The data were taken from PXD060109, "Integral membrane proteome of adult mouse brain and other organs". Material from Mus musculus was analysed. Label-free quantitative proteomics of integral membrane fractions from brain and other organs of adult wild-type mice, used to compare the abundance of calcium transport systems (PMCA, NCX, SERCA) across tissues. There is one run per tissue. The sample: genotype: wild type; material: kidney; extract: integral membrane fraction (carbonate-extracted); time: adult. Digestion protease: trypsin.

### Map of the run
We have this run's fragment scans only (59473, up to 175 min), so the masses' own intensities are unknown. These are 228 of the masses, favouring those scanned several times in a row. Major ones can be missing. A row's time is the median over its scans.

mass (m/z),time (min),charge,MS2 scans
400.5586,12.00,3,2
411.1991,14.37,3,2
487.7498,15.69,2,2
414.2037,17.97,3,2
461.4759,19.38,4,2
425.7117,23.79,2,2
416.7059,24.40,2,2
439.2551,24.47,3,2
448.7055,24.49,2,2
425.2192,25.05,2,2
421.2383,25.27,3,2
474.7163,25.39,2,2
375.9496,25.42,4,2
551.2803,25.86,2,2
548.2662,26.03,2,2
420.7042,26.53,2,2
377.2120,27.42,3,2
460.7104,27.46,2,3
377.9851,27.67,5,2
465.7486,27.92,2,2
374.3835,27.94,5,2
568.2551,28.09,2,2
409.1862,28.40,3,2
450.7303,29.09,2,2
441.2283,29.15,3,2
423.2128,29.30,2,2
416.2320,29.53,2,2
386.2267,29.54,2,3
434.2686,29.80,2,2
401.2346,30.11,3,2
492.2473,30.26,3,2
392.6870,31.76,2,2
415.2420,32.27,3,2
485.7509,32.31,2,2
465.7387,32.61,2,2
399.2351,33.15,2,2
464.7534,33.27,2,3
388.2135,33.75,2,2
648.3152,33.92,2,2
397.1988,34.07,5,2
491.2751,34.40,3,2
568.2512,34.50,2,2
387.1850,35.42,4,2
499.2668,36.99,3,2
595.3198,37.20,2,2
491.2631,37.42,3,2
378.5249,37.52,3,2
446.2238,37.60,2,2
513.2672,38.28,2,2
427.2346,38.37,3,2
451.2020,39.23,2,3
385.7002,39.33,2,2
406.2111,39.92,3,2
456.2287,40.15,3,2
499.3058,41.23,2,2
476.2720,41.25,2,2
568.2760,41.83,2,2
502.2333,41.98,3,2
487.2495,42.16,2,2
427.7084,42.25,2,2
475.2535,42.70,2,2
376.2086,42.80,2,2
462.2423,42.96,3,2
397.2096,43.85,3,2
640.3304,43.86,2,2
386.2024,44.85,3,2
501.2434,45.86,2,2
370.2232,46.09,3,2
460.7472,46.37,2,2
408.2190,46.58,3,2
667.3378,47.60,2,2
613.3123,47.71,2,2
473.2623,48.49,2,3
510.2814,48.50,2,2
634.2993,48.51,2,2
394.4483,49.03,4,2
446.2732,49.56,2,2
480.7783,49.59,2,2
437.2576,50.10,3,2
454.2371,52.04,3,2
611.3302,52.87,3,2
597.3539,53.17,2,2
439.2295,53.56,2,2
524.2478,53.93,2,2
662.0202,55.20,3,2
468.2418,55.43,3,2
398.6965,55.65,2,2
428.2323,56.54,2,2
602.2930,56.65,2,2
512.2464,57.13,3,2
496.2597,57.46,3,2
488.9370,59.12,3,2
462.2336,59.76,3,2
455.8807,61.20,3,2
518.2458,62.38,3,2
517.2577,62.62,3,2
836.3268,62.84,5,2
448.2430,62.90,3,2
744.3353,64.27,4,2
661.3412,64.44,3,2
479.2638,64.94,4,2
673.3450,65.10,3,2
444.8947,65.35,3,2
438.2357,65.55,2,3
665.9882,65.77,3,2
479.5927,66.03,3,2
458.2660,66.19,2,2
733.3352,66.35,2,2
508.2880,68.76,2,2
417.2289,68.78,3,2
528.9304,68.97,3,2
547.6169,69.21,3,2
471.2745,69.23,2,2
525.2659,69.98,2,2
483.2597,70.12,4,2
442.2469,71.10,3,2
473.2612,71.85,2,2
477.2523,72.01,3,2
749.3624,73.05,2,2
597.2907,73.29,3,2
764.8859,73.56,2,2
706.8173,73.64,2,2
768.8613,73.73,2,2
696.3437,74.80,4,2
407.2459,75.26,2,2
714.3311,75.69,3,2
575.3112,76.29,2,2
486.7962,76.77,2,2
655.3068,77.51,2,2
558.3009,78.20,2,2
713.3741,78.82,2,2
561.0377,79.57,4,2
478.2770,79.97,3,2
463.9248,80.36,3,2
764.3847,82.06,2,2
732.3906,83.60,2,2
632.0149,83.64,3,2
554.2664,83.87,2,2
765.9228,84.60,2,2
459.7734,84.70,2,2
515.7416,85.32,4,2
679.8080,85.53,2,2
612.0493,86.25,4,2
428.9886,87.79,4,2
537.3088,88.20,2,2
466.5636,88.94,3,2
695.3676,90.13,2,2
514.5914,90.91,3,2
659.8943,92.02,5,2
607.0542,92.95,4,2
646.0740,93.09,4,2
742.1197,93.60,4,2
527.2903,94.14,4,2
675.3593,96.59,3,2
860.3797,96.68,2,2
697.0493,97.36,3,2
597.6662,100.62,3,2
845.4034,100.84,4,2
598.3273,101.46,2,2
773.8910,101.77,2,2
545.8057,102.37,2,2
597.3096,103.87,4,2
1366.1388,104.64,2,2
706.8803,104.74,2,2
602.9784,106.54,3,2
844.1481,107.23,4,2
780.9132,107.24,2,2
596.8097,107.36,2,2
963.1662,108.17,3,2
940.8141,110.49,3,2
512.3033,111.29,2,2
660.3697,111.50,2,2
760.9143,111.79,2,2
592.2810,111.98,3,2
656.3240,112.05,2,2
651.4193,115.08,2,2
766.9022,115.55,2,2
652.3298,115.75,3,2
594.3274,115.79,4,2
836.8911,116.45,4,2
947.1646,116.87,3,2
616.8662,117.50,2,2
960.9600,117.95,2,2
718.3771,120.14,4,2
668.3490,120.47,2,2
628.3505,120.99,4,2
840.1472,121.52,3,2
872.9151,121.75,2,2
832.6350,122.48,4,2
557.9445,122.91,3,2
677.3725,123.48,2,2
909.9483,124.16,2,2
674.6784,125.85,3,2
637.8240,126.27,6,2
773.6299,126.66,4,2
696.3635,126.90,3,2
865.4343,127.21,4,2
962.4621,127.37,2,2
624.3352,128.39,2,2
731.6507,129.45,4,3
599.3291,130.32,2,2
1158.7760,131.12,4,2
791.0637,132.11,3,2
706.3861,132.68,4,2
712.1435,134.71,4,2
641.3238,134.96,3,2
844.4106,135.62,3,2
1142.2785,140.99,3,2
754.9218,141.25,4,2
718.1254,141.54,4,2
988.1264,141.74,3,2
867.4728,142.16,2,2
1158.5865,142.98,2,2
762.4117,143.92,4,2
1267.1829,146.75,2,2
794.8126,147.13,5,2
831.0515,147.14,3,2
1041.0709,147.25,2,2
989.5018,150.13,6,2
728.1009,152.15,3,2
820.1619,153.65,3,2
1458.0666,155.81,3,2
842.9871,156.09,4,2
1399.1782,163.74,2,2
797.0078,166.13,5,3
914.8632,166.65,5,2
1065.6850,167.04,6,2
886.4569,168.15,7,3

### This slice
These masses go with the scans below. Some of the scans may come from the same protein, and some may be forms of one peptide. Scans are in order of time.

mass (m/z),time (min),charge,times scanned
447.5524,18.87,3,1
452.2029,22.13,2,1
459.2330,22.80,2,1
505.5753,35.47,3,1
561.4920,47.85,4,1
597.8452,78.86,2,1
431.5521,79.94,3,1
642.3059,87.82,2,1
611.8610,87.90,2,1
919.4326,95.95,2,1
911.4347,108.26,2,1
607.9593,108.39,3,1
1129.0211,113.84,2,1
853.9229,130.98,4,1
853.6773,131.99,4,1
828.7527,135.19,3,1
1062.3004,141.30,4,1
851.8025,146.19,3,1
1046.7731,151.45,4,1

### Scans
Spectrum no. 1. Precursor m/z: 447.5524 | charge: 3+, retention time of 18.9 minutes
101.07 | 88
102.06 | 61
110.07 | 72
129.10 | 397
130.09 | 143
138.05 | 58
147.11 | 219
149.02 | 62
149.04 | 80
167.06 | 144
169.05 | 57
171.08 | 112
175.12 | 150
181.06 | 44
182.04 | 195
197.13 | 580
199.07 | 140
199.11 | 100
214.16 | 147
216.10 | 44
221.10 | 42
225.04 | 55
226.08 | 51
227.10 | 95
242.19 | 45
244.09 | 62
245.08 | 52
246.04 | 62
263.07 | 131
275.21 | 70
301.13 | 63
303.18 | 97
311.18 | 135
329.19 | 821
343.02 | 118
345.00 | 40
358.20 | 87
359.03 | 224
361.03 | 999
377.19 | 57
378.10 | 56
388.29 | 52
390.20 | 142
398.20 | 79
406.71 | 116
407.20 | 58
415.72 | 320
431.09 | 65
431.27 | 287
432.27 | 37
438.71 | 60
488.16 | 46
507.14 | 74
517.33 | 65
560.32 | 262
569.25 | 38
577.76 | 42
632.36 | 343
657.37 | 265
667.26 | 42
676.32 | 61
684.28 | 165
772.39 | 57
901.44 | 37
Fragment ions: no assignments
Peptide matches: unidentified
Part of the spectrum fits: DM[Oxidation]DELKK (2+), giving y1 147.11, b2 263.07, y2 275.21, b3 378.10, y3 388.29, b4 507.14, y4 517.33, y5 632.36

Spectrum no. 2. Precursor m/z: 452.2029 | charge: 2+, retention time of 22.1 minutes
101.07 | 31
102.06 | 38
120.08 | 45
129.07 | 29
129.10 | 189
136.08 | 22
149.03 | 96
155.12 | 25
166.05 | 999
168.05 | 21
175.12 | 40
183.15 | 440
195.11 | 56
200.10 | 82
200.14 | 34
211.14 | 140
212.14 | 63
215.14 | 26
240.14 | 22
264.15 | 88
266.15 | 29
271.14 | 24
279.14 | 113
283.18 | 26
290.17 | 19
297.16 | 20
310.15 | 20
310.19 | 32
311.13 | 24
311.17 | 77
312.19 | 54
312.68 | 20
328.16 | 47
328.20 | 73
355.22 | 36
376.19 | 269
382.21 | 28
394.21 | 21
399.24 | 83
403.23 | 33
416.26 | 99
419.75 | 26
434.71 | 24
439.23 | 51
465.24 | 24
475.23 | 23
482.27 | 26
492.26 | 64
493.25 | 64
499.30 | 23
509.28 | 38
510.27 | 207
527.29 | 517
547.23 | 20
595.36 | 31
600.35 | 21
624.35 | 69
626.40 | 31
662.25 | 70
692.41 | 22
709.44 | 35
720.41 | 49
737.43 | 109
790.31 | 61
Fragment ions:
y1 +R: 175.12
y4 +DC[Carbamidomethyl]P: 547.23
y5 +D: 662.25
y6 +Q: 790.31
imm(Q): 101.07
Peptide matches:
  IQDDC[Carbamidomethyl]PR [0.90]
From: Type-1 angiotensin II receptor A (Agtr1a, P29754)
Looks chimeric with: KAQAQPIM[Oxidation] (2+), giving y1 166.05, b2 200.14, y2 279.14, b3 328.20, y3 376.19, b5 527.29, b6 624.35, b7 737.43

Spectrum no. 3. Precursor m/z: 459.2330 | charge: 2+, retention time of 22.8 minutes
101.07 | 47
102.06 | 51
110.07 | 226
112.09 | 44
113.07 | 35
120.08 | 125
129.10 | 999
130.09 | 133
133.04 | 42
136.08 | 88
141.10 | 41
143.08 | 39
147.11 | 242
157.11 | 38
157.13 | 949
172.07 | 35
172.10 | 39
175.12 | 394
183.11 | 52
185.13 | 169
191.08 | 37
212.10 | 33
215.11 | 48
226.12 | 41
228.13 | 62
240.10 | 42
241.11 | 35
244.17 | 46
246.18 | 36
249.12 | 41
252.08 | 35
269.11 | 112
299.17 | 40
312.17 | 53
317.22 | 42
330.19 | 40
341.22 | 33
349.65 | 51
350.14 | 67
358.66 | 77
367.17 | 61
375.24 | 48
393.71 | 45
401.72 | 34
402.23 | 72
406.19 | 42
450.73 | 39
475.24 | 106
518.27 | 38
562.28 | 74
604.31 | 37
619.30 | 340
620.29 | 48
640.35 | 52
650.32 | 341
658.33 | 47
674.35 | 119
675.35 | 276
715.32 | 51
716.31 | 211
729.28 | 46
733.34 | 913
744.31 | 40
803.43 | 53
Fragment ions:
y1 +R: 175.12
y2 +H: 312.17
y3 +Y: 475.24
y4 +S: 562.28
y5 +G: 619.30
y6 +N: 733.34
y6^2: 367.17
b2 +AI: 185.13
b3 +N: 299.17
y1-18: 157.11
y6-18: 715.32
y6-17: 716.31
y6-17^2: 358.66
a2: 157.13
NG internal: 172.07
IN internal: 228.13
imm(H): 110.07
imm(R-17): 112.09
imm(Y): 136.08
Peptide matches:
  AINGSYHR [0.99]
From: LETM1 domain-containing protein 1 (Letmd1, Q924L1)

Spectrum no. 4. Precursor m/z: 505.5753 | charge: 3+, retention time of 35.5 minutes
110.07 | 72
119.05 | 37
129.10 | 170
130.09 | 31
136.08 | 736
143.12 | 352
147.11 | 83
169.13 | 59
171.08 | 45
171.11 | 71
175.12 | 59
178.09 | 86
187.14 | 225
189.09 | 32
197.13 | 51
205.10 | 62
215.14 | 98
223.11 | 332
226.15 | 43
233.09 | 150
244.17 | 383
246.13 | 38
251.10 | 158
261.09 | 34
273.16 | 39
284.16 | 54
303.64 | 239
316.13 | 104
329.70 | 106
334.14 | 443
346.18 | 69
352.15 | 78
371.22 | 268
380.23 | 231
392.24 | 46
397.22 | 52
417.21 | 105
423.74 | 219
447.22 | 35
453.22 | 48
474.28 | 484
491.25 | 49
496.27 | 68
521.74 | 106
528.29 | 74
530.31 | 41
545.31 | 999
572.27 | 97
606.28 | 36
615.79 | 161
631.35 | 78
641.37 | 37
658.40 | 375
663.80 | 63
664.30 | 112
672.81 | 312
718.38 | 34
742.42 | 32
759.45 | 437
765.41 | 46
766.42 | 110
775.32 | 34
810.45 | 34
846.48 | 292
Fragment ions:
y1 +R: 175.12
y3 +RC[Carbamidomethyl]: 491.25
y3^2: 246.13
y4 +D: 606.28
y4^2: 303.64
y7^2 +IAD: 453.22
y8^2 +H: 521.74
y9^2 +T: 572.27
y10^2 +S: 615.79
y11^2 +N: 672.81
b2 +GL: 171.11
y5-18^2: 352.15
y6-17: 775.32
y11-18^2: 663.80
y11-17^2: 664.30
a2: 143.12
imm(H): 110.07
Peptide matches:
  GLNSTHIADDRC[Carbamidomethyl]R [0.99]
From: LETM1 domain-containing protein 1 (Letmd1, Q924L1)

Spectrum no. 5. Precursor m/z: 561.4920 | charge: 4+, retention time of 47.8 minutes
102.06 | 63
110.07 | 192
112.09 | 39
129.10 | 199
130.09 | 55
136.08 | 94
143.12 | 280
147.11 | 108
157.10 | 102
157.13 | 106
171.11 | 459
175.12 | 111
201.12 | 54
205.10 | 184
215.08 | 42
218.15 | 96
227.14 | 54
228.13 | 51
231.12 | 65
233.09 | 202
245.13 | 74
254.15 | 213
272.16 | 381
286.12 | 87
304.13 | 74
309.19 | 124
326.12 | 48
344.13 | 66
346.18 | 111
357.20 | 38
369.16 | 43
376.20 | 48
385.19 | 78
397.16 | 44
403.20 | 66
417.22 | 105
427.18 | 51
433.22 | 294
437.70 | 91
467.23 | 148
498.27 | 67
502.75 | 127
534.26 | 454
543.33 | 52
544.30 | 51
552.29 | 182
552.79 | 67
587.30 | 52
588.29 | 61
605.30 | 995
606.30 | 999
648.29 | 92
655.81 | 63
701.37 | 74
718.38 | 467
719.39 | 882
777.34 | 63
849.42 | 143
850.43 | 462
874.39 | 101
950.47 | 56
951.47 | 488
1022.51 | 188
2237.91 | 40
Fragment ions: no assignments
Peptide matches: not identified
Part of the spectrum fits: VATMLATGSNR (2+), giving b2 171.11, y1 175.12, b3 272.16, b4 403.20, y4 433.22, y5 534.26, y6 605.30, y7 718.38, y9 950.47

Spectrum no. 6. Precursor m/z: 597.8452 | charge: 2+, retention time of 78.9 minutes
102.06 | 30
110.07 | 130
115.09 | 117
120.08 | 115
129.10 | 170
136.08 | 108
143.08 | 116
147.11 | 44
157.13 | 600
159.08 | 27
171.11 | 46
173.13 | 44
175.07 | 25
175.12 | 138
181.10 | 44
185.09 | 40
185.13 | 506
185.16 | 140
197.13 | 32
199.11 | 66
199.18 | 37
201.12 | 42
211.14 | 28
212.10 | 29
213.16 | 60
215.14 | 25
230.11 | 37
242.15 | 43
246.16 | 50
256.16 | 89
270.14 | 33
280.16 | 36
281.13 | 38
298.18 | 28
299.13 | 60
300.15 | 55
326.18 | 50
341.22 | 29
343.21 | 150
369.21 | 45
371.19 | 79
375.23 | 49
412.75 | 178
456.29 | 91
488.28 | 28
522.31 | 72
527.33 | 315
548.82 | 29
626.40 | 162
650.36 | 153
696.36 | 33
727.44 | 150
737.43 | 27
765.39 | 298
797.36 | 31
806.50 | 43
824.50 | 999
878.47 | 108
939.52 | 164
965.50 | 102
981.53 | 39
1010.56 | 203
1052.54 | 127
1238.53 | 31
Fragment ions:
y1 +R: 175.12
y2 +A: 246.16
y3 +P: 343.21
y4 +L: 456.29
y5 +A: 527.33
y6 +V: 626.40
y7 +T: 727.44
y8 +P: 824.50
y8^2: 412.75
y9 +D: 939.52
y10 +A: 1010.56
b2 +AL: 185.13
b3 +A: 256.16
b4 +D: 371.19
y3-17: 326.18
a2: 157.13
VA internal: 171.11
TV-28 internal: 173.13
PT-18 internal: 181.10
PT internal: 199.11
TV internal: 201.12
LP internal: 211.14
PTV-18 internal: 280.16
PTV internal: 298.18
LAD internal: 300.15
PTVA internal: 369.21
Peptide matches:
  ALADPTVALPAR [0.99]
From: Equilibrative nucleoside transporter 1 (Slc29a1, Q9JIM1)
Looks chimeric with: AASSIDQFSIR (2+), giving b2 143.08, b3 230.11, y3 375.23, y4 522.31, y5 650.36, y6 765.39, y7 878.47, y8 965.50, y9 1052.54

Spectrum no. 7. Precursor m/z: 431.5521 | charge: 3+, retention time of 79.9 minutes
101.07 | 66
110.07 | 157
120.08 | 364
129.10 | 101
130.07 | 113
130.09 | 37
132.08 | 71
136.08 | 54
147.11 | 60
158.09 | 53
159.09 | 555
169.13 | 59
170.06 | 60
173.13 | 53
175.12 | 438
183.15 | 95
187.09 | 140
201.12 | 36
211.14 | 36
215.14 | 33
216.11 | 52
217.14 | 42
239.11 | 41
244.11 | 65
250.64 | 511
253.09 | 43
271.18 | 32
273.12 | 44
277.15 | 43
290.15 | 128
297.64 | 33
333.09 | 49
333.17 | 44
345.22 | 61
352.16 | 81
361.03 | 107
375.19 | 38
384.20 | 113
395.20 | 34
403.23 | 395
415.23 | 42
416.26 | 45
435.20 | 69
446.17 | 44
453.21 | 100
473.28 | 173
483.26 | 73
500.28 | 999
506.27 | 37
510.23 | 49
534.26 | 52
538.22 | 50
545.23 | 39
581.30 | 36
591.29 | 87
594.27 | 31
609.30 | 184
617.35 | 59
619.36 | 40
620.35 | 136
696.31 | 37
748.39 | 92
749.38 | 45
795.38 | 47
Fragment ions:
y1 +R: 175.12
y3 +GI: 345.22
y4 +A: 416.26
y5 +G: 473.28
y6 +F: 620.35
b4: 446.17
b5 +V: 545.23
y1-17: 158.09
y2-17: 271.18
imm(Q): 101.07
imm(F): 120.08
Peptide matches:
  IC[Carbamidomethyl]DGVQFGAGIR [0.99]
From: Sorting and assembly machinery component 50 homolog (Samm50, Q8BGH2)
Looks chimeric with: VDHTVGWPLDR (3+), giving y2 290.15, b3 352.16, y3 403.23, b4 453.21, y4 500.28, b6 609.30, b7 795.38

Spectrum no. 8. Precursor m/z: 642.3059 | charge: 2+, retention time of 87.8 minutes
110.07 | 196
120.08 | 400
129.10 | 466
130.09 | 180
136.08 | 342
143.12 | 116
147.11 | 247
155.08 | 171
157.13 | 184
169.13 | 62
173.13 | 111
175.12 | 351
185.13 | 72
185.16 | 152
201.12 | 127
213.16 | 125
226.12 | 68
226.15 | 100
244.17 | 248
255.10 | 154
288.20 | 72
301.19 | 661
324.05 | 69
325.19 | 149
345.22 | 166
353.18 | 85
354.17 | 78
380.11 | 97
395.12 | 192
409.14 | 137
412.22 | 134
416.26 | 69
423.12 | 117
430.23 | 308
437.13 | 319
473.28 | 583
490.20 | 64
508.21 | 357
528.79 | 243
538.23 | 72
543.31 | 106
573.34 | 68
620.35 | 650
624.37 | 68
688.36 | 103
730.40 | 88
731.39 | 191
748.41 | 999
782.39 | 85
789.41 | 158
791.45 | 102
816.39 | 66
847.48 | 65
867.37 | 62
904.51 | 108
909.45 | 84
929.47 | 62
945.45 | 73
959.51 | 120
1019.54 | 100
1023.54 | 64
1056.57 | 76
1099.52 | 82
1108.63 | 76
Relative to scan 7, the neutral mass is about 9.04 Da lighter. The peaks in common include scan 7's y1, y3, y4, y5 and y6. Moved by the same mass: scan 7's b4 to 437.13.
Fragment ions:
y1 +R: 175.12
y2 +I: 288.20
y3 +G: 345.22
y4 +A: 416.26
y5 +G: 473.28
y6 +F: 620.35
y7 +Q: 748.41
y8 +V: 847.48
y10 +DG: 1019.54
b3 +IC[Trioxidation]D: 380.11
b4 +G: 437.13
y7-17: 731.39
a4: 409.14
C[Trioxidation]DG internal: 324.05
imm(F): 120.08
Peptide matches:
  IC[Trioxidation]DGVQFGAGIR [0.90]
From: Sorting and assembly machinery component 50 homolog (Samm50, Q8BGH2)

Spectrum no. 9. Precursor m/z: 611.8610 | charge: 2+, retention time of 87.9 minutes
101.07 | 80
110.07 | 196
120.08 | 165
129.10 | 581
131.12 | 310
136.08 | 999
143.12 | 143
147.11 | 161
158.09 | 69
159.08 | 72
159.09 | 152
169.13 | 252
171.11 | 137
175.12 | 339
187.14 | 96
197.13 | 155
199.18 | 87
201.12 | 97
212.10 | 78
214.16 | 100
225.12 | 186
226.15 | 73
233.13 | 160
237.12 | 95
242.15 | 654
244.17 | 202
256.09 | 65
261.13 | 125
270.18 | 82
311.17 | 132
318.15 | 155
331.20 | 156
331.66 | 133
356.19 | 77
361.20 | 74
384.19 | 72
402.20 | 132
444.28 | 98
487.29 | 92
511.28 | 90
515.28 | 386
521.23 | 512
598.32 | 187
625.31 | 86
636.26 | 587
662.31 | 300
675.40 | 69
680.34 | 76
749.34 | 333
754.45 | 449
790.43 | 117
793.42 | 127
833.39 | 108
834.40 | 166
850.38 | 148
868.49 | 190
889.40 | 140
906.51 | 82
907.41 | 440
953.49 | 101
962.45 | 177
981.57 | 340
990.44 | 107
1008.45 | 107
Fragment ions:
y1 +K: 147.11
y2 +P: 244.17
y3 +S: 331.20
y4 +L: 444.28
y7 +PNV: 754.45
y8 +N: 868.49
y9 +L: 981.57
b2 +LQ: 242.15
y1-18: 129.10
y2-18: 226.15
b2-17: 225.12
a2: 214.16
PNV internal: 311.17
QLN internal: 356.19
PNVLS internal: 511.28
imm(Q): 101.07
Peptide matches:
  LQLNPNVLSPK [0.99]
From: steroid 11beta-monooxygenase (Cyp11b1, Q3TG86)
Looks chimeric with: KGTDIM[Oxidation]YTGTLDC[Carbamidomethyl]WR (3+), giving y1 175.12, y2 361.20, b4 402.20, b5 515.28, y3 521.23, y4 636.26, b6 662.31, y5 749.34, y6 850.38, y7 907.41, y8 1008.45

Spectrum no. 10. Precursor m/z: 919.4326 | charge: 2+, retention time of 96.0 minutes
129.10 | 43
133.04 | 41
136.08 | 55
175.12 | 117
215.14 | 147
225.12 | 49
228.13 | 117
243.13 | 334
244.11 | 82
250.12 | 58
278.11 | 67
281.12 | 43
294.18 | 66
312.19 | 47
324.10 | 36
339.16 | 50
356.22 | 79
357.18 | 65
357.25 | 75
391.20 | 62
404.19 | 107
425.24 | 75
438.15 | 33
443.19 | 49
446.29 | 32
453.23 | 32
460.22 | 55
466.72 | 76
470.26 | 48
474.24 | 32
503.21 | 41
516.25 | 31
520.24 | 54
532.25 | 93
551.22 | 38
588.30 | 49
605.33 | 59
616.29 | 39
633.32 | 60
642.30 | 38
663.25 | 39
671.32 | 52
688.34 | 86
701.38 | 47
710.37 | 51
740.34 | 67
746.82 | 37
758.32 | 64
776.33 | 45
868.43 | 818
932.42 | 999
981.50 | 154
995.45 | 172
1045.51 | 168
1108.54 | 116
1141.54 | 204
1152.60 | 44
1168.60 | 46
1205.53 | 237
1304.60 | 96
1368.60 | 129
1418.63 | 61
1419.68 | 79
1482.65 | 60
Fragment ions:
y1 +R: 175.12
y4 +GGD: 404.19
y5 +Q: 532.25
y7 +GV: 688.34
y9 +PM[Oxidation]: 932.42
y9^2: 466.72
y10 +I: 1045.51
y11 +C[Carbamidomethyl]: 1205.53
y12 +Y: 1368.60
y13 +N: 1482.65
b2 +LE: 243.13
b3 +L: 356.22
b4 +N: 470.26
b5 +Y: 633.32
y7-17: 671.32
y9-64: 868.43
y10-64: 981.50
y11-64: 1141.54
y12-64: 1304.60
b2-18: 225.12
b4-17: 453.23
b5-17: 616.29
b6-17: 776.33
a2: 215.14
a5: 605.33
LN internal: 228.13
NY-28 internal: 250.12
NY internal: 278.11
YC[Carbamidomethyl] internal: 324.10
ELN-18 internal: 339.16
ELN internal: 357.18
LNY internal: 391.20
ELNY internal: 520.24
imm(C(cam)): 133.04
imm(Y): 136.08
Peptide matches:
  LELNYC[Carbamidomethyl]IPM[Oxidation]GVQGGDR [0.99]
From: Sorting and assembly machinery component 50 homolog (Samm50, Q8BGH2)

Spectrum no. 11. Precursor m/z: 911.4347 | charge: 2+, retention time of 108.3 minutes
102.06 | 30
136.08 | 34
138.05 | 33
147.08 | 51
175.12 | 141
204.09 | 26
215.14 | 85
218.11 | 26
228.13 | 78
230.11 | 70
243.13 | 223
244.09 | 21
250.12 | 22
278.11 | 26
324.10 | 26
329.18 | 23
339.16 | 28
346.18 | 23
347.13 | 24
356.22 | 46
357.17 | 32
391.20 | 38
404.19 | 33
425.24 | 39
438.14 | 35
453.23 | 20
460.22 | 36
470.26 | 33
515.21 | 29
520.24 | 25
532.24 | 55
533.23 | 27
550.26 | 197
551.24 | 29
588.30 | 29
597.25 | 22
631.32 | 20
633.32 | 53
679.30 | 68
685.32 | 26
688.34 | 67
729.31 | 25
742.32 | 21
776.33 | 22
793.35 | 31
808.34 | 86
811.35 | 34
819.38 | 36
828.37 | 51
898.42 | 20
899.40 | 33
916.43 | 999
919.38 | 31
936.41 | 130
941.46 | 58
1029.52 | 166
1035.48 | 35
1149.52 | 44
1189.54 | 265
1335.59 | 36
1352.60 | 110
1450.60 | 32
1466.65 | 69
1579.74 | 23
Against scan 10, this peptide measures about 16.00 Da lighter. The peaks in common include scan 10's b2, b3, b4, b5, y1, y4, y5 and y7. Shifted by that mass: scan 10's y9 to 916.43, y10 to 1029.52, y11 to 1189.54, y12 to 1352.60, y13 to 1466.65.
Fragment ions:
y1 +R: 175.12
y4 +GGD: 404.19
y5 +Q: 532.24
y6 +V: 631.32
y7 +G: 688.34
y8 +M: 819.38
y9 +P: 916.43
y10 +I: 1029.52
y11 +C[Carbamidomethyl]: 1189.54
y12 +Y: 1352.60
y13 +N: 1466.65
y14 +L: 1579.74
b2 +LE: 243.13
b3 +L: 356.22
b4 +N: 470.26
b5 +Y: 633.32
b6 +C[Carbamidomethyl]: 793.35
y5-17: 515.21
y9-18: 898.42
y9-17: 899.40
y12-17: 1335.59
b4-17: 453.23
b6-17: 776.33
a2: 215.14
LN internal: 228.13
NY-28 internal: 250.12
NY internal: 278.11
YC[Carbamidomethyl] internal: 324.10
ELN-18 internal: 339.16
ELN internal: 357.17
LNY internal: 391.20
NYC[Carbamidomethyl] internal: 438.14
ELNY internal: 520.24
imm(E): 102.06
imm(Y): 136.08
Peptide matches:
  LELNYC[Carbamidomethyl]IPMGVQGGDR [0.99]
From: Sorting and assembly machinery component 50 homolog (Samm50, Q8BGH2)

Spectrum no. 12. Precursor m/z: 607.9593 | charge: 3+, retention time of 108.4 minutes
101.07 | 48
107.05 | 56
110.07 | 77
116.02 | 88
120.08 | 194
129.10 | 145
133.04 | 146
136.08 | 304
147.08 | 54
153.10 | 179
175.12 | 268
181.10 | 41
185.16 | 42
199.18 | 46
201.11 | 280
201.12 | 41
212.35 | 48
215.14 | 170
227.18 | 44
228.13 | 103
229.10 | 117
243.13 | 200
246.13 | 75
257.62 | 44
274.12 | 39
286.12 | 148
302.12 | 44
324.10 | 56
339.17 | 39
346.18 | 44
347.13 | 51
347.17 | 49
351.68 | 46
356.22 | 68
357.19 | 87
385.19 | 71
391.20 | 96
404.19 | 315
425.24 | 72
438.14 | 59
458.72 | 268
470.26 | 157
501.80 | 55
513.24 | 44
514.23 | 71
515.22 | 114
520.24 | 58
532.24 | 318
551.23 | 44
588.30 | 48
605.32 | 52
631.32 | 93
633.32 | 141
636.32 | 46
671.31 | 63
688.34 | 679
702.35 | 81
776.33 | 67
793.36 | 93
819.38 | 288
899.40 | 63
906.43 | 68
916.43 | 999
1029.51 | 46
The same neutral mass as scan 11, in a different charge state and at about the same time. Recurring here: scan 11's y1, y4, y5, y6, y7, y8, y9 and y10.
Fragment ions:
y1 +R: 175.12
y4 +GGD: 404.19
y5 +Q: 532.24
y6 +V: 631.32
y7 +G: 688.34
y8 +M: 819.38
y9 +P: 916.43
y9^2: 458.72
y10 +I: 1029.51
b2 +LE: 243.13
b3 +L: 356.22
b4 +N: 470.26
b5 +Y: 633.32
b6 +C[Carbamidomethyl]: 793.36
b7 +I: 906.43
y5-18: 514.23
y5-17: 515.22
y5-18^2: 257.62
y7-17: 671.31
y9-17: 899.40
b6-17: 776.33
a2: 215.14
a5: 605.32
PM-28 internal: 201.11
LN internal: 228.13
PM internal: 229.10
C[Carbamidomethyl]I-28 internal: 246.13
C[Carbamidomethyl]I internal: 274.12
PMG internal: 286.12
YC[Carbamidomethyl] internal: 324.10
PMGV internal: 385.19
LNY internal: 391.20
NYC[Carbamidomethyl] internal: 438.14
PMGVQ internal: 513.24
ELNY internal: 520.24
imm(Q): 101.07
imm(C(cam)): 133.04
imm(Y): 136.08
Peptide matches:
  LELNYC[Carbamidomethyl]IPMGVQGGDR [0.99]
From: Sorting and assembly machinery component 50 homolog (Samm50, Q8BGH2)

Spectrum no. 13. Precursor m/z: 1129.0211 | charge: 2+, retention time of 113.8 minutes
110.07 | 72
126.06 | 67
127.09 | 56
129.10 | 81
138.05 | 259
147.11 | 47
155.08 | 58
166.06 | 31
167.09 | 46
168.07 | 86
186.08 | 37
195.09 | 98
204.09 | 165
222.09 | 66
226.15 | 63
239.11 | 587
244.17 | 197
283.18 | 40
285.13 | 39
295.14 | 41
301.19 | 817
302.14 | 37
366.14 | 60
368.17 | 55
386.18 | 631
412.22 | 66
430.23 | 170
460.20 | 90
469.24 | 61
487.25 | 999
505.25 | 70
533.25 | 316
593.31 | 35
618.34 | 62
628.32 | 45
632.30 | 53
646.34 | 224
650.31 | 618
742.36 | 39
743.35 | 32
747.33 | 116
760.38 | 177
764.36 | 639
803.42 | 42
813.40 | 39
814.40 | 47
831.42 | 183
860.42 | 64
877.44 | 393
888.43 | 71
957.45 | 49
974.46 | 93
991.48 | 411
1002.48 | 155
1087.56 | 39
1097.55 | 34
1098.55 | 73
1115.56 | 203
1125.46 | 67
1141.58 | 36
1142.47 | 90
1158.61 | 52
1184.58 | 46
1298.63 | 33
Fragment ions:
y1 +K: 147.11
y2 +P: 244.17
y3 +G: 301.19
y4 +E: 430.23
y5 +G: 487.25
y6 +Y: 650.31
y7 +N: 764.36
y8 +L: 877.44
y9 +N: 991.48
y10 +C[Trioxidation]: 1142.47
b2 +TH: 239.11
b3 +F: 386.18
b4 +F: 533.25
b5 +L: 646.34
b6 +N: 760.38
b7 +A: 831.42
b8 +G: 888.43
b9 +N: 1002.48
b10 +L: 1115.56
y1-18: 129.10
y2-18: 226.15
y3-18: 283.18
y4-18: 412.22
y5-18: 469.24
y6-18: 632.30
y9-17: 974.46
y10-17: 1125.46
b3-18: 368.17
b5-18: 628.32
b6-18: 742.36
b6-17: 743.35
b7-18: 813.40
b10-18: 1097.55
b10-17: 1098.55
a4: 505.25
a5: 618.34
a7: 803.42
a10: 1087.56
GP-28 internal: 127.09
GP internal: 155.08
HF internal: 285.13
FF internal: 295.14
imm(H): 110.07
Peptide matches:
  THFFLNAGNLC[Trioxidation]NLNYGEGPK [0.90]
From: Sorting and assembly machinery component 50 homolog (Samm50, Q8BGH2)

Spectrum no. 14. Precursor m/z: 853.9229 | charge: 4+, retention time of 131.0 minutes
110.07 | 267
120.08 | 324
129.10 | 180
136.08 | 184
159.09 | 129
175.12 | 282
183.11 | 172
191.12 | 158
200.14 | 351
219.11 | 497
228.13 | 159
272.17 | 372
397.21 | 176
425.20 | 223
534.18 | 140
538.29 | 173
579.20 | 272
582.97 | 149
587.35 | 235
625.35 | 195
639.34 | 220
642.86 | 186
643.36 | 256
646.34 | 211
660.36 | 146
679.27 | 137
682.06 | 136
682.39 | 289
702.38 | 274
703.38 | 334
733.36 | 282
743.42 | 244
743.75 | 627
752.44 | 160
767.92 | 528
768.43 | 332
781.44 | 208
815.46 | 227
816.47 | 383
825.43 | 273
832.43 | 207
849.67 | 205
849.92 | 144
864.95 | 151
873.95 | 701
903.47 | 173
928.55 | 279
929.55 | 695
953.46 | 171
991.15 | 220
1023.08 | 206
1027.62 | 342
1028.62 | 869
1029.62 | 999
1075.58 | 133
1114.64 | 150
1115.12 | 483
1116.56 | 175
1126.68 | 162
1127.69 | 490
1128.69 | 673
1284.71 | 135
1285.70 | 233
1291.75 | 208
Fragment ions:
y1 +R: 175.12
y10^2: 625.35
y13^2 +GLD: 767.92
y14^2 +N[Deamidated]: 825.43
y15^2 +P: 873.95
y15^3: 582.97
y20^2: 1116.56
y25^3: 953.46
y26^3 +L: 991.15
b2 +QV: 228.13
y15-18^2: 864.95
b4-17: 425.20
b5-17: 538.29
a2: 200.14
precursor-17^4: 849.67
DALP internal: 397.21
imm(H): 110.07
imm(F): 120.08
precursor-17^4 M+1: 849.92
Peptide matches:
  QVDVLIDTC[Carbamidomethyl]HGEDALPN[Deamidated]GLDVTFEVTELRR [0.40]
From: Sorting and assembly machinery component 50 homolog (Samm50, Q8BGH2), if the peptide is right

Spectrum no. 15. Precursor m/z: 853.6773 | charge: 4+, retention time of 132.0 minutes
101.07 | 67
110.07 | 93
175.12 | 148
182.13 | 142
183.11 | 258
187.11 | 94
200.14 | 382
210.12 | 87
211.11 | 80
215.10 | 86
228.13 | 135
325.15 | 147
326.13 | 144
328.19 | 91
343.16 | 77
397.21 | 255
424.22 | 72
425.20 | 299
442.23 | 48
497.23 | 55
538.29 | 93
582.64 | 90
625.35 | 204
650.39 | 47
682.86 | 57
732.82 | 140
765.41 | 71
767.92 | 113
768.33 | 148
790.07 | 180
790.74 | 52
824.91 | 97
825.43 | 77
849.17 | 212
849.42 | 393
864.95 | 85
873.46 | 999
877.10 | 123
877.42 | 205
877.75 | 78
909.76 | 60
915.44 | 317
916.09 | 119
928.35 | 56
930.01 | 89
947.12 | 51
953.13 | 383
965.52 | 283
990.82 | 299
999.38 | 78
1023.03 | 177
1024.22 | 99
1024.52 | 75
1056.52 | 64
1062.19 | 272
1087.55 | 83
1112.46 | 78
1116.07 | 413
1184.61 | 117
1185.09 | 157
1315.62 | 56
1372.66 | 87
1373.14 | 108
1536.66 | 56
Fragment ions:
y1 +R: 175.12
y10^2: 625.35
y11^2 +D: 682.86
y13^2 +GL: 767.92
y15^2 +PN: 873.46
y15^3: 582.64
y16^2 +L: 930.01
y17^2 +A: 965.52
y18^2 +D: 1023.03
y19^2 +E: 1087.55
y20^2 +G: 1116.07
y21^2 +H: 1184.61
y21^3: 790.07
y23^3 +TC[Carbamidomethyl]: 877.10
y24^2 +D: 1372.66
y24^3: 915.44
y25^3 +I: 953.13
y26^3 +L: 990.82
y28^3 +DV: 1062.19
b2 +QV: 228.13
b3 +D: 343.16
b4 +V: 442.23
y15-17^2: 864.95
b2-18: 210.12
b2-17: 211.11
b3-18: 325.15
b3-17: 326.13
b4-18: 424.22
b4-17: 425.20
b5-17: 538.29
b6-18: 650.39
b7-18: 765.41
b13-18^2: 732.82
b14-17: 1536.66
b14-18^2: 768.33
a1: 101.07
a2: 200.14
precursor-18^4: 849.17
precursor-17^4: 849.42
VD-28 internal: 187.11
VD internal: 215.10
DVL internal: 328.19
DALP internal: 397.21
PNGLD internal: 497.23
imm(H): 110.07
Peptide matches:
  QVDVLIDTC[Carbamidomethyl]HGEDALPNGLDVTFEVTELRR [0.99]
From: Sorting and assembly machinery component 50 homolog (Samm50, Q8BGH2)

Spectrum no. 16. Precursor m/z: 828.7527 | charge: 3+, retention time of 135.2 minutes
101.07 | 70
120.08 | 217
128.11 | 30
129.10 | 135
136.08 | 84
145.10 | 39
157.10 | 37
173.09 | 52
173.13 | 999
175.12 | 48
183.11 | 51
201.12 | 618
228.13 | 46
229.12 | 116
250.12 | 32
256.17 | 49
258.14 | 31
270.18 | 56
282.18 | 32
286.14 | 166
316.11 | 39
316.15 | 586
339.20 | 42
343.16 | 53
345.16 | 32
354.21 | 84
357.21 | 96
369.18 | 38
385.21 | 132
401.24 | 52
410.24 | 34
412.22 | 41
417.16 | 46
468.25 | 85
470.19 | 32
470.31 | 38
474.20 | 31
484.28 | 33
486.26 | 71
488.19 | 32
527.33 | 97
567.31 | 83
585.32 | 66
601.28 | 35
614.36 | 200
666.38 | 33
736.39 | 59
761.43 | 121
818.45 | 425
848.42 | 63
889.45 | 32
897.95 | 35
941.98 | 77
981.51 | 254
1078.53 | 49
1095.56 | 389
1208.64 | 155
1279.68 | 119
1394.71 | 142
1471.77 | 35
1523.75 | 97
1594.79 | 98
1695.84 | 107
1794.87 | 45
Fragment ions: no assignments
Peptide matches: no peptide assigned

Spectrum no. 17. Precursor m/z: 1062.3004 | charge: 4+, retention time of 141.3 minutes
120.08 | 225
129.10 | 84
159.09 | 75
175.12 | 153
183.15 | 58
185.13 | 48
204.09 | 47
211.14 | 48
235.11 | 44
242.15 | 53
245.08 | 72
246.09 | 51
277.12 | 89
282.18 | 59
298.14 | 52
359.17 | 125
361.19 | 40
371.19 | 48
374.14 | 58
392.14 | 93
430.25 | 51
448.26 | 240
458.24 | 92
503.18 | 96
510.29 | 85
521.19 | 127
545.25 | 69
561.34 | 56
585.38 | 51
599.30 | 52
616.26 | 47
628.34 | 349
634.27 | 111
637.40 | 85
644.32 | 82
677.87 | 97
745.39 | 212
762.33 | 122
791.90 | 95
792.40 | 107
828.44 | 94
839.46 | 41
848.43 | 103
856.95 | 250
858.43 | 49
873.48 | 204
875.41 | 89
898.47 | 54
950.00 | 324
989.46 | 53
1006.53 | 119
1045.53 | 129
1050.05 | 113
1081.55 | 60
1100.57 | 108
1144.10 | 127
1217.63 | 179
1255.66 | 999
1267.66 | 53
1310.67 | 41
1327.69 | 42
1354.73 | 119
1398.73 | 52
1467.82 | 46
Fragment ions:
y1 +R: 175.12
y3 +AD: 361.19
y7: 745.39
y8 +K: 873.48
y10 +GD: 1045.53
y12 +PI: 1255.66
y12^2: 628.34
y13 +V: 1354.73
y13^2: 677.87
y14 +L: 1467.82
y16^2 +GM: 828.44
y17^2 +G: 856.95
y18^2 +W: 950.00
y19^2 +L: 1006.53
y20^2 +S: 1050.05
y21^2 +T: 1100.57
y22^2 +S: 1144.10
y23^2 +F: 1217.63
y25^2 +SV: 1310.67
b2 +ED: 245.08
b3 +F: 392.14
b4 +E: 521.19
b5 +L: 634.27
b6 +Q: 762.33
b7 +L: 875.41
b8 +N: 989.46
b11 +KPL: 1327.69
b12 +A: 1398.73
b3-18: 374.14
b4-18: 503.18
b5-18: 616.26
b15-18^2: 848.43
b16-17^2: 898.47
PL-28 internal: 183.15
LA internal: 185.13
PL internal: 211.14
FS internal: 235.11
LQ internal: 242.15
GGM internal: 246.09
FE internal: 277.12
PLA internal: 282.18
GGML internal: 359.17
ELQ internal: 371.19
PLALD internal: 510.29
imm(F): 120.08
imm(W): 159.09
Peptide matches:
  EDFELQLNKPLALDSVFSTSLWGGMLVPIGDKPSSIADR [0.99]
From: Sorting and assembly machinery component 50 homolog (Samm50, Q8BGH2)

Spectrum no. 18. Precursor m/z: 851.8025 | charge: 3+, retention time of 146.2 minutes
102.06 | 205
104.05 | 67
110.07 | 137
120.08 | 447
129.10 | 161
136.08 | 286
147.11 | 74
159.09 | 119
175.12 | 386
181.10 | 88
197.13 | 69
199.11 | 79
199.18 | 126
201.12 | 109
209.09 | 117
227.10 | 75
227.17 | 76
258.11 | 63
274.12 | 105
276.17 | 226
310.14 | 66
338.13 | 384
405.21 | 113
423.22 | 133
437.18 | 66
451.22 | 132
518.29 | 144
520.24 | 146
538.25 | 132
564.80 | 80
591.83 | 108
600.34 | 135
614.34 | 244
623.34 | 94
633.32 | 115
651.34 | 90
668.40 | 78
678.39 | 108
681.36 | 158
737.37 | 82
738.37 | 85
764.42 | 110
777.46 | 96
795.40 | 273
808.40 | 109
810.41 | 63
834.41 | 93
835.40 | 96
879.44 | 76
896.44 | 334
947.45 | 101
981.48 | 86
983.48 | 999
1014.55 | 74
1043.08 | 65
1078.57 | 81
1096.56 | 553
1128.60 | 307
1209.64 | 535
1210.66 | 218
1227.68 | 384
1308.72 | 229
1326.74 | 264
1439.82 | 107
Fragment ions:
y1 +R: 175.12
y2 +T: 276.17
y3 +E: 405.21
y4 +L: 518.29
y5 +Y: 681.36
y6 +N: 795.40
y7 +T: 896.44
y8 +S: 983.48
y9 +L: 1096.56
y10 +L: 1209.64
y11 +V: 1308.72
y18^2: 1043.08
b2 +EP: 227.10
b11^2: 623.34
b2-18: 209.09
b3-18: 338.13
b4-18: 451.22
b5-18: 538.25
b6-18: 651.34
b7-18: 764.42
b9-18: 1014.55
b10-18: 1128.60
b10-18^2: 564.80
b11-18: 1227.68
b11-18^2: 614.34
b12-18: 1326.74
b13-18: 1439.82
b14-17^2: 777.46
a1: 102.06
a2: 199.11
LL-28 internal: 199.18
LS internal: 201.12
LL internal: 227.17
NYLE internal: 520.24
imm(H): 110.07
imm(Y): 136.08
Peptide matches:
  EPELSLLLHNVVLLSTNYLETR [0.99]
From: LETM1 domain-containing protein 1 (Letmd1, Q924L1)
Looks chimeric with: LC[Carbamidomethyl]YVALDFEQEMATAASSSSLEK (3+), giving y1 147.11, b2 274.12, y7 737.37, y8 808.40, b7 835.40, y9 879.44

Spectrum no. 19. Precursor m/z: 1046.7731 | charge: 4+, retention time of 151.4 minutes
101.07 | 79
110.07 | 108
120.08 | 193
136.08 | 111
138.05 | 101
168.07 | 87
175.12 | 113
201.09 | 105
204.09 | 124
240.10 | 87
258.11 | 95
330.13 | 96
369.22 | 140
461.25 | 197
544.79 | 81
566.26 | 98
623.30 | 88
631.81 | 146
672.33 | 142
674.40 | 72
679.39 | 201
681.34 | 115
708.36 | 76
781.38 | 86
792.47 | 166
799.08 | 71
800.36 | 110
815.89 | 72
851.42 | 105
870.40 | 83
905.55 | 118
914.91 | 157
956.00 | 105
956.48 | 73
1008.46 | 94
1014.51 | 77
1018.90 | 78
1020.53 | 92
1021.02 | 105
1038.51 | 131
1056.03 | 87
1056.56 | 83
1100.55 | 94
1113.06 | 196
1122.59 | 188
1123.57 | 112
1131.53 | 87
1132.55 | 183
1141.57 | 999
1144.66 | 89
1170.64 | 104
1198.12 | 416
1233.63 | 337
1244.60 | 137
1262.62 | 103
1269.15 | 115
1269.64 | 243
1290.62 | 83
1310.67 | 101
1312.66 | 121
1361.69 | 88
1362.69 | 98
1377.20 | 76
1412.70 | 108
Fragment ions: no assignments
Peptide matches: not identified

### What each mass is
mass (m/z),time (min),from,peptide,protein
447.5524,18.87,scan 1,unassigned,-
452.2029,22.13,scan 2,IQDDC[Carbamidomethyl]PR,Agtr1a
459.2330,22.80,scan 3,AINGSYHR,Letmd1
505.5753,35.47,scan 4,GLNSTHIADDRC[Carbamidomethyl]R,Letmd1
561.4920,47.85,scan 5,unassigned,-
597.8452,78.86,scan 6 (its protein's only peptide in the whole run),ALADPTVALPAR,Slc29a1 (rests on one peptide)
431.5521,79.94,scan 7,IC[Carbamidomethyl]DGVQFGAGIR,Samm50
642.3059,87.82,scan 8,IC[Trioxidation]DGVQFGAGIR,Samm50
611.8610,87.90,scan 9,LQLNPNVLSPK,Cyp11b1
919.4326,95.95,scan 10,LELNYC[Carbamidomethyl]IPM[Oxidation]GVQGGDR,Samm50
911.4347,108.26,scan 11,LELNYC[Carbamidomethyl]IPMGVQGGDR,Samm50
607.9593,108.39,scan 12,LELNYC[Carbamidomethyl]IPMGVQGGDR,Samm50
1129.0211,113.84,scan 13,THFFLNAGNLC[Trioxidation]NLNYGEGPK,Samm50
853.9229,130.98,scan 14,QVDVLIDTC[Carbamidomethyl]HGEDALPN[Deamidated]GLDVTFEVTELRR (only a guess),"Samm50, if the peptide is right"
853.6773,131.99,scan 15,QVDVLIDTC[Carbamidomethyl]HGEDALPNGLDVTFEVTELRR,Samm50
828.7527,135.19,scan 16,unassigned,-
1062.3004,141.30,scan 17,EDFELQLNKPLALDSVFSTSLWGGMLVPIGDKPSSIADR,Samm50
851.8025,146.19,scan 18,EPELSLLLHNVVLLSTNYLETR,Letmd1
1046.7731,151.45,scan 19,unassigned,-

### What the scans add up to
- Scans 3, 4 and 18: 3 peptides of LETM1 domain-containing protein 1 (Letmd1, Q924L1). These scans cover residues 66-73, 311-323 and 338-359 of its 360 residues.
- Scans 7, 8, 10, 11, 12, 13, 15 and 17: 5 peptides of Sorting and assembly machinery component 50 homolog (Samm50, Q8BGH2). These scans cover residues 98-127, 298-336, 393-412 and 440-467 of its 469 residues. Scan 14 may belong here too.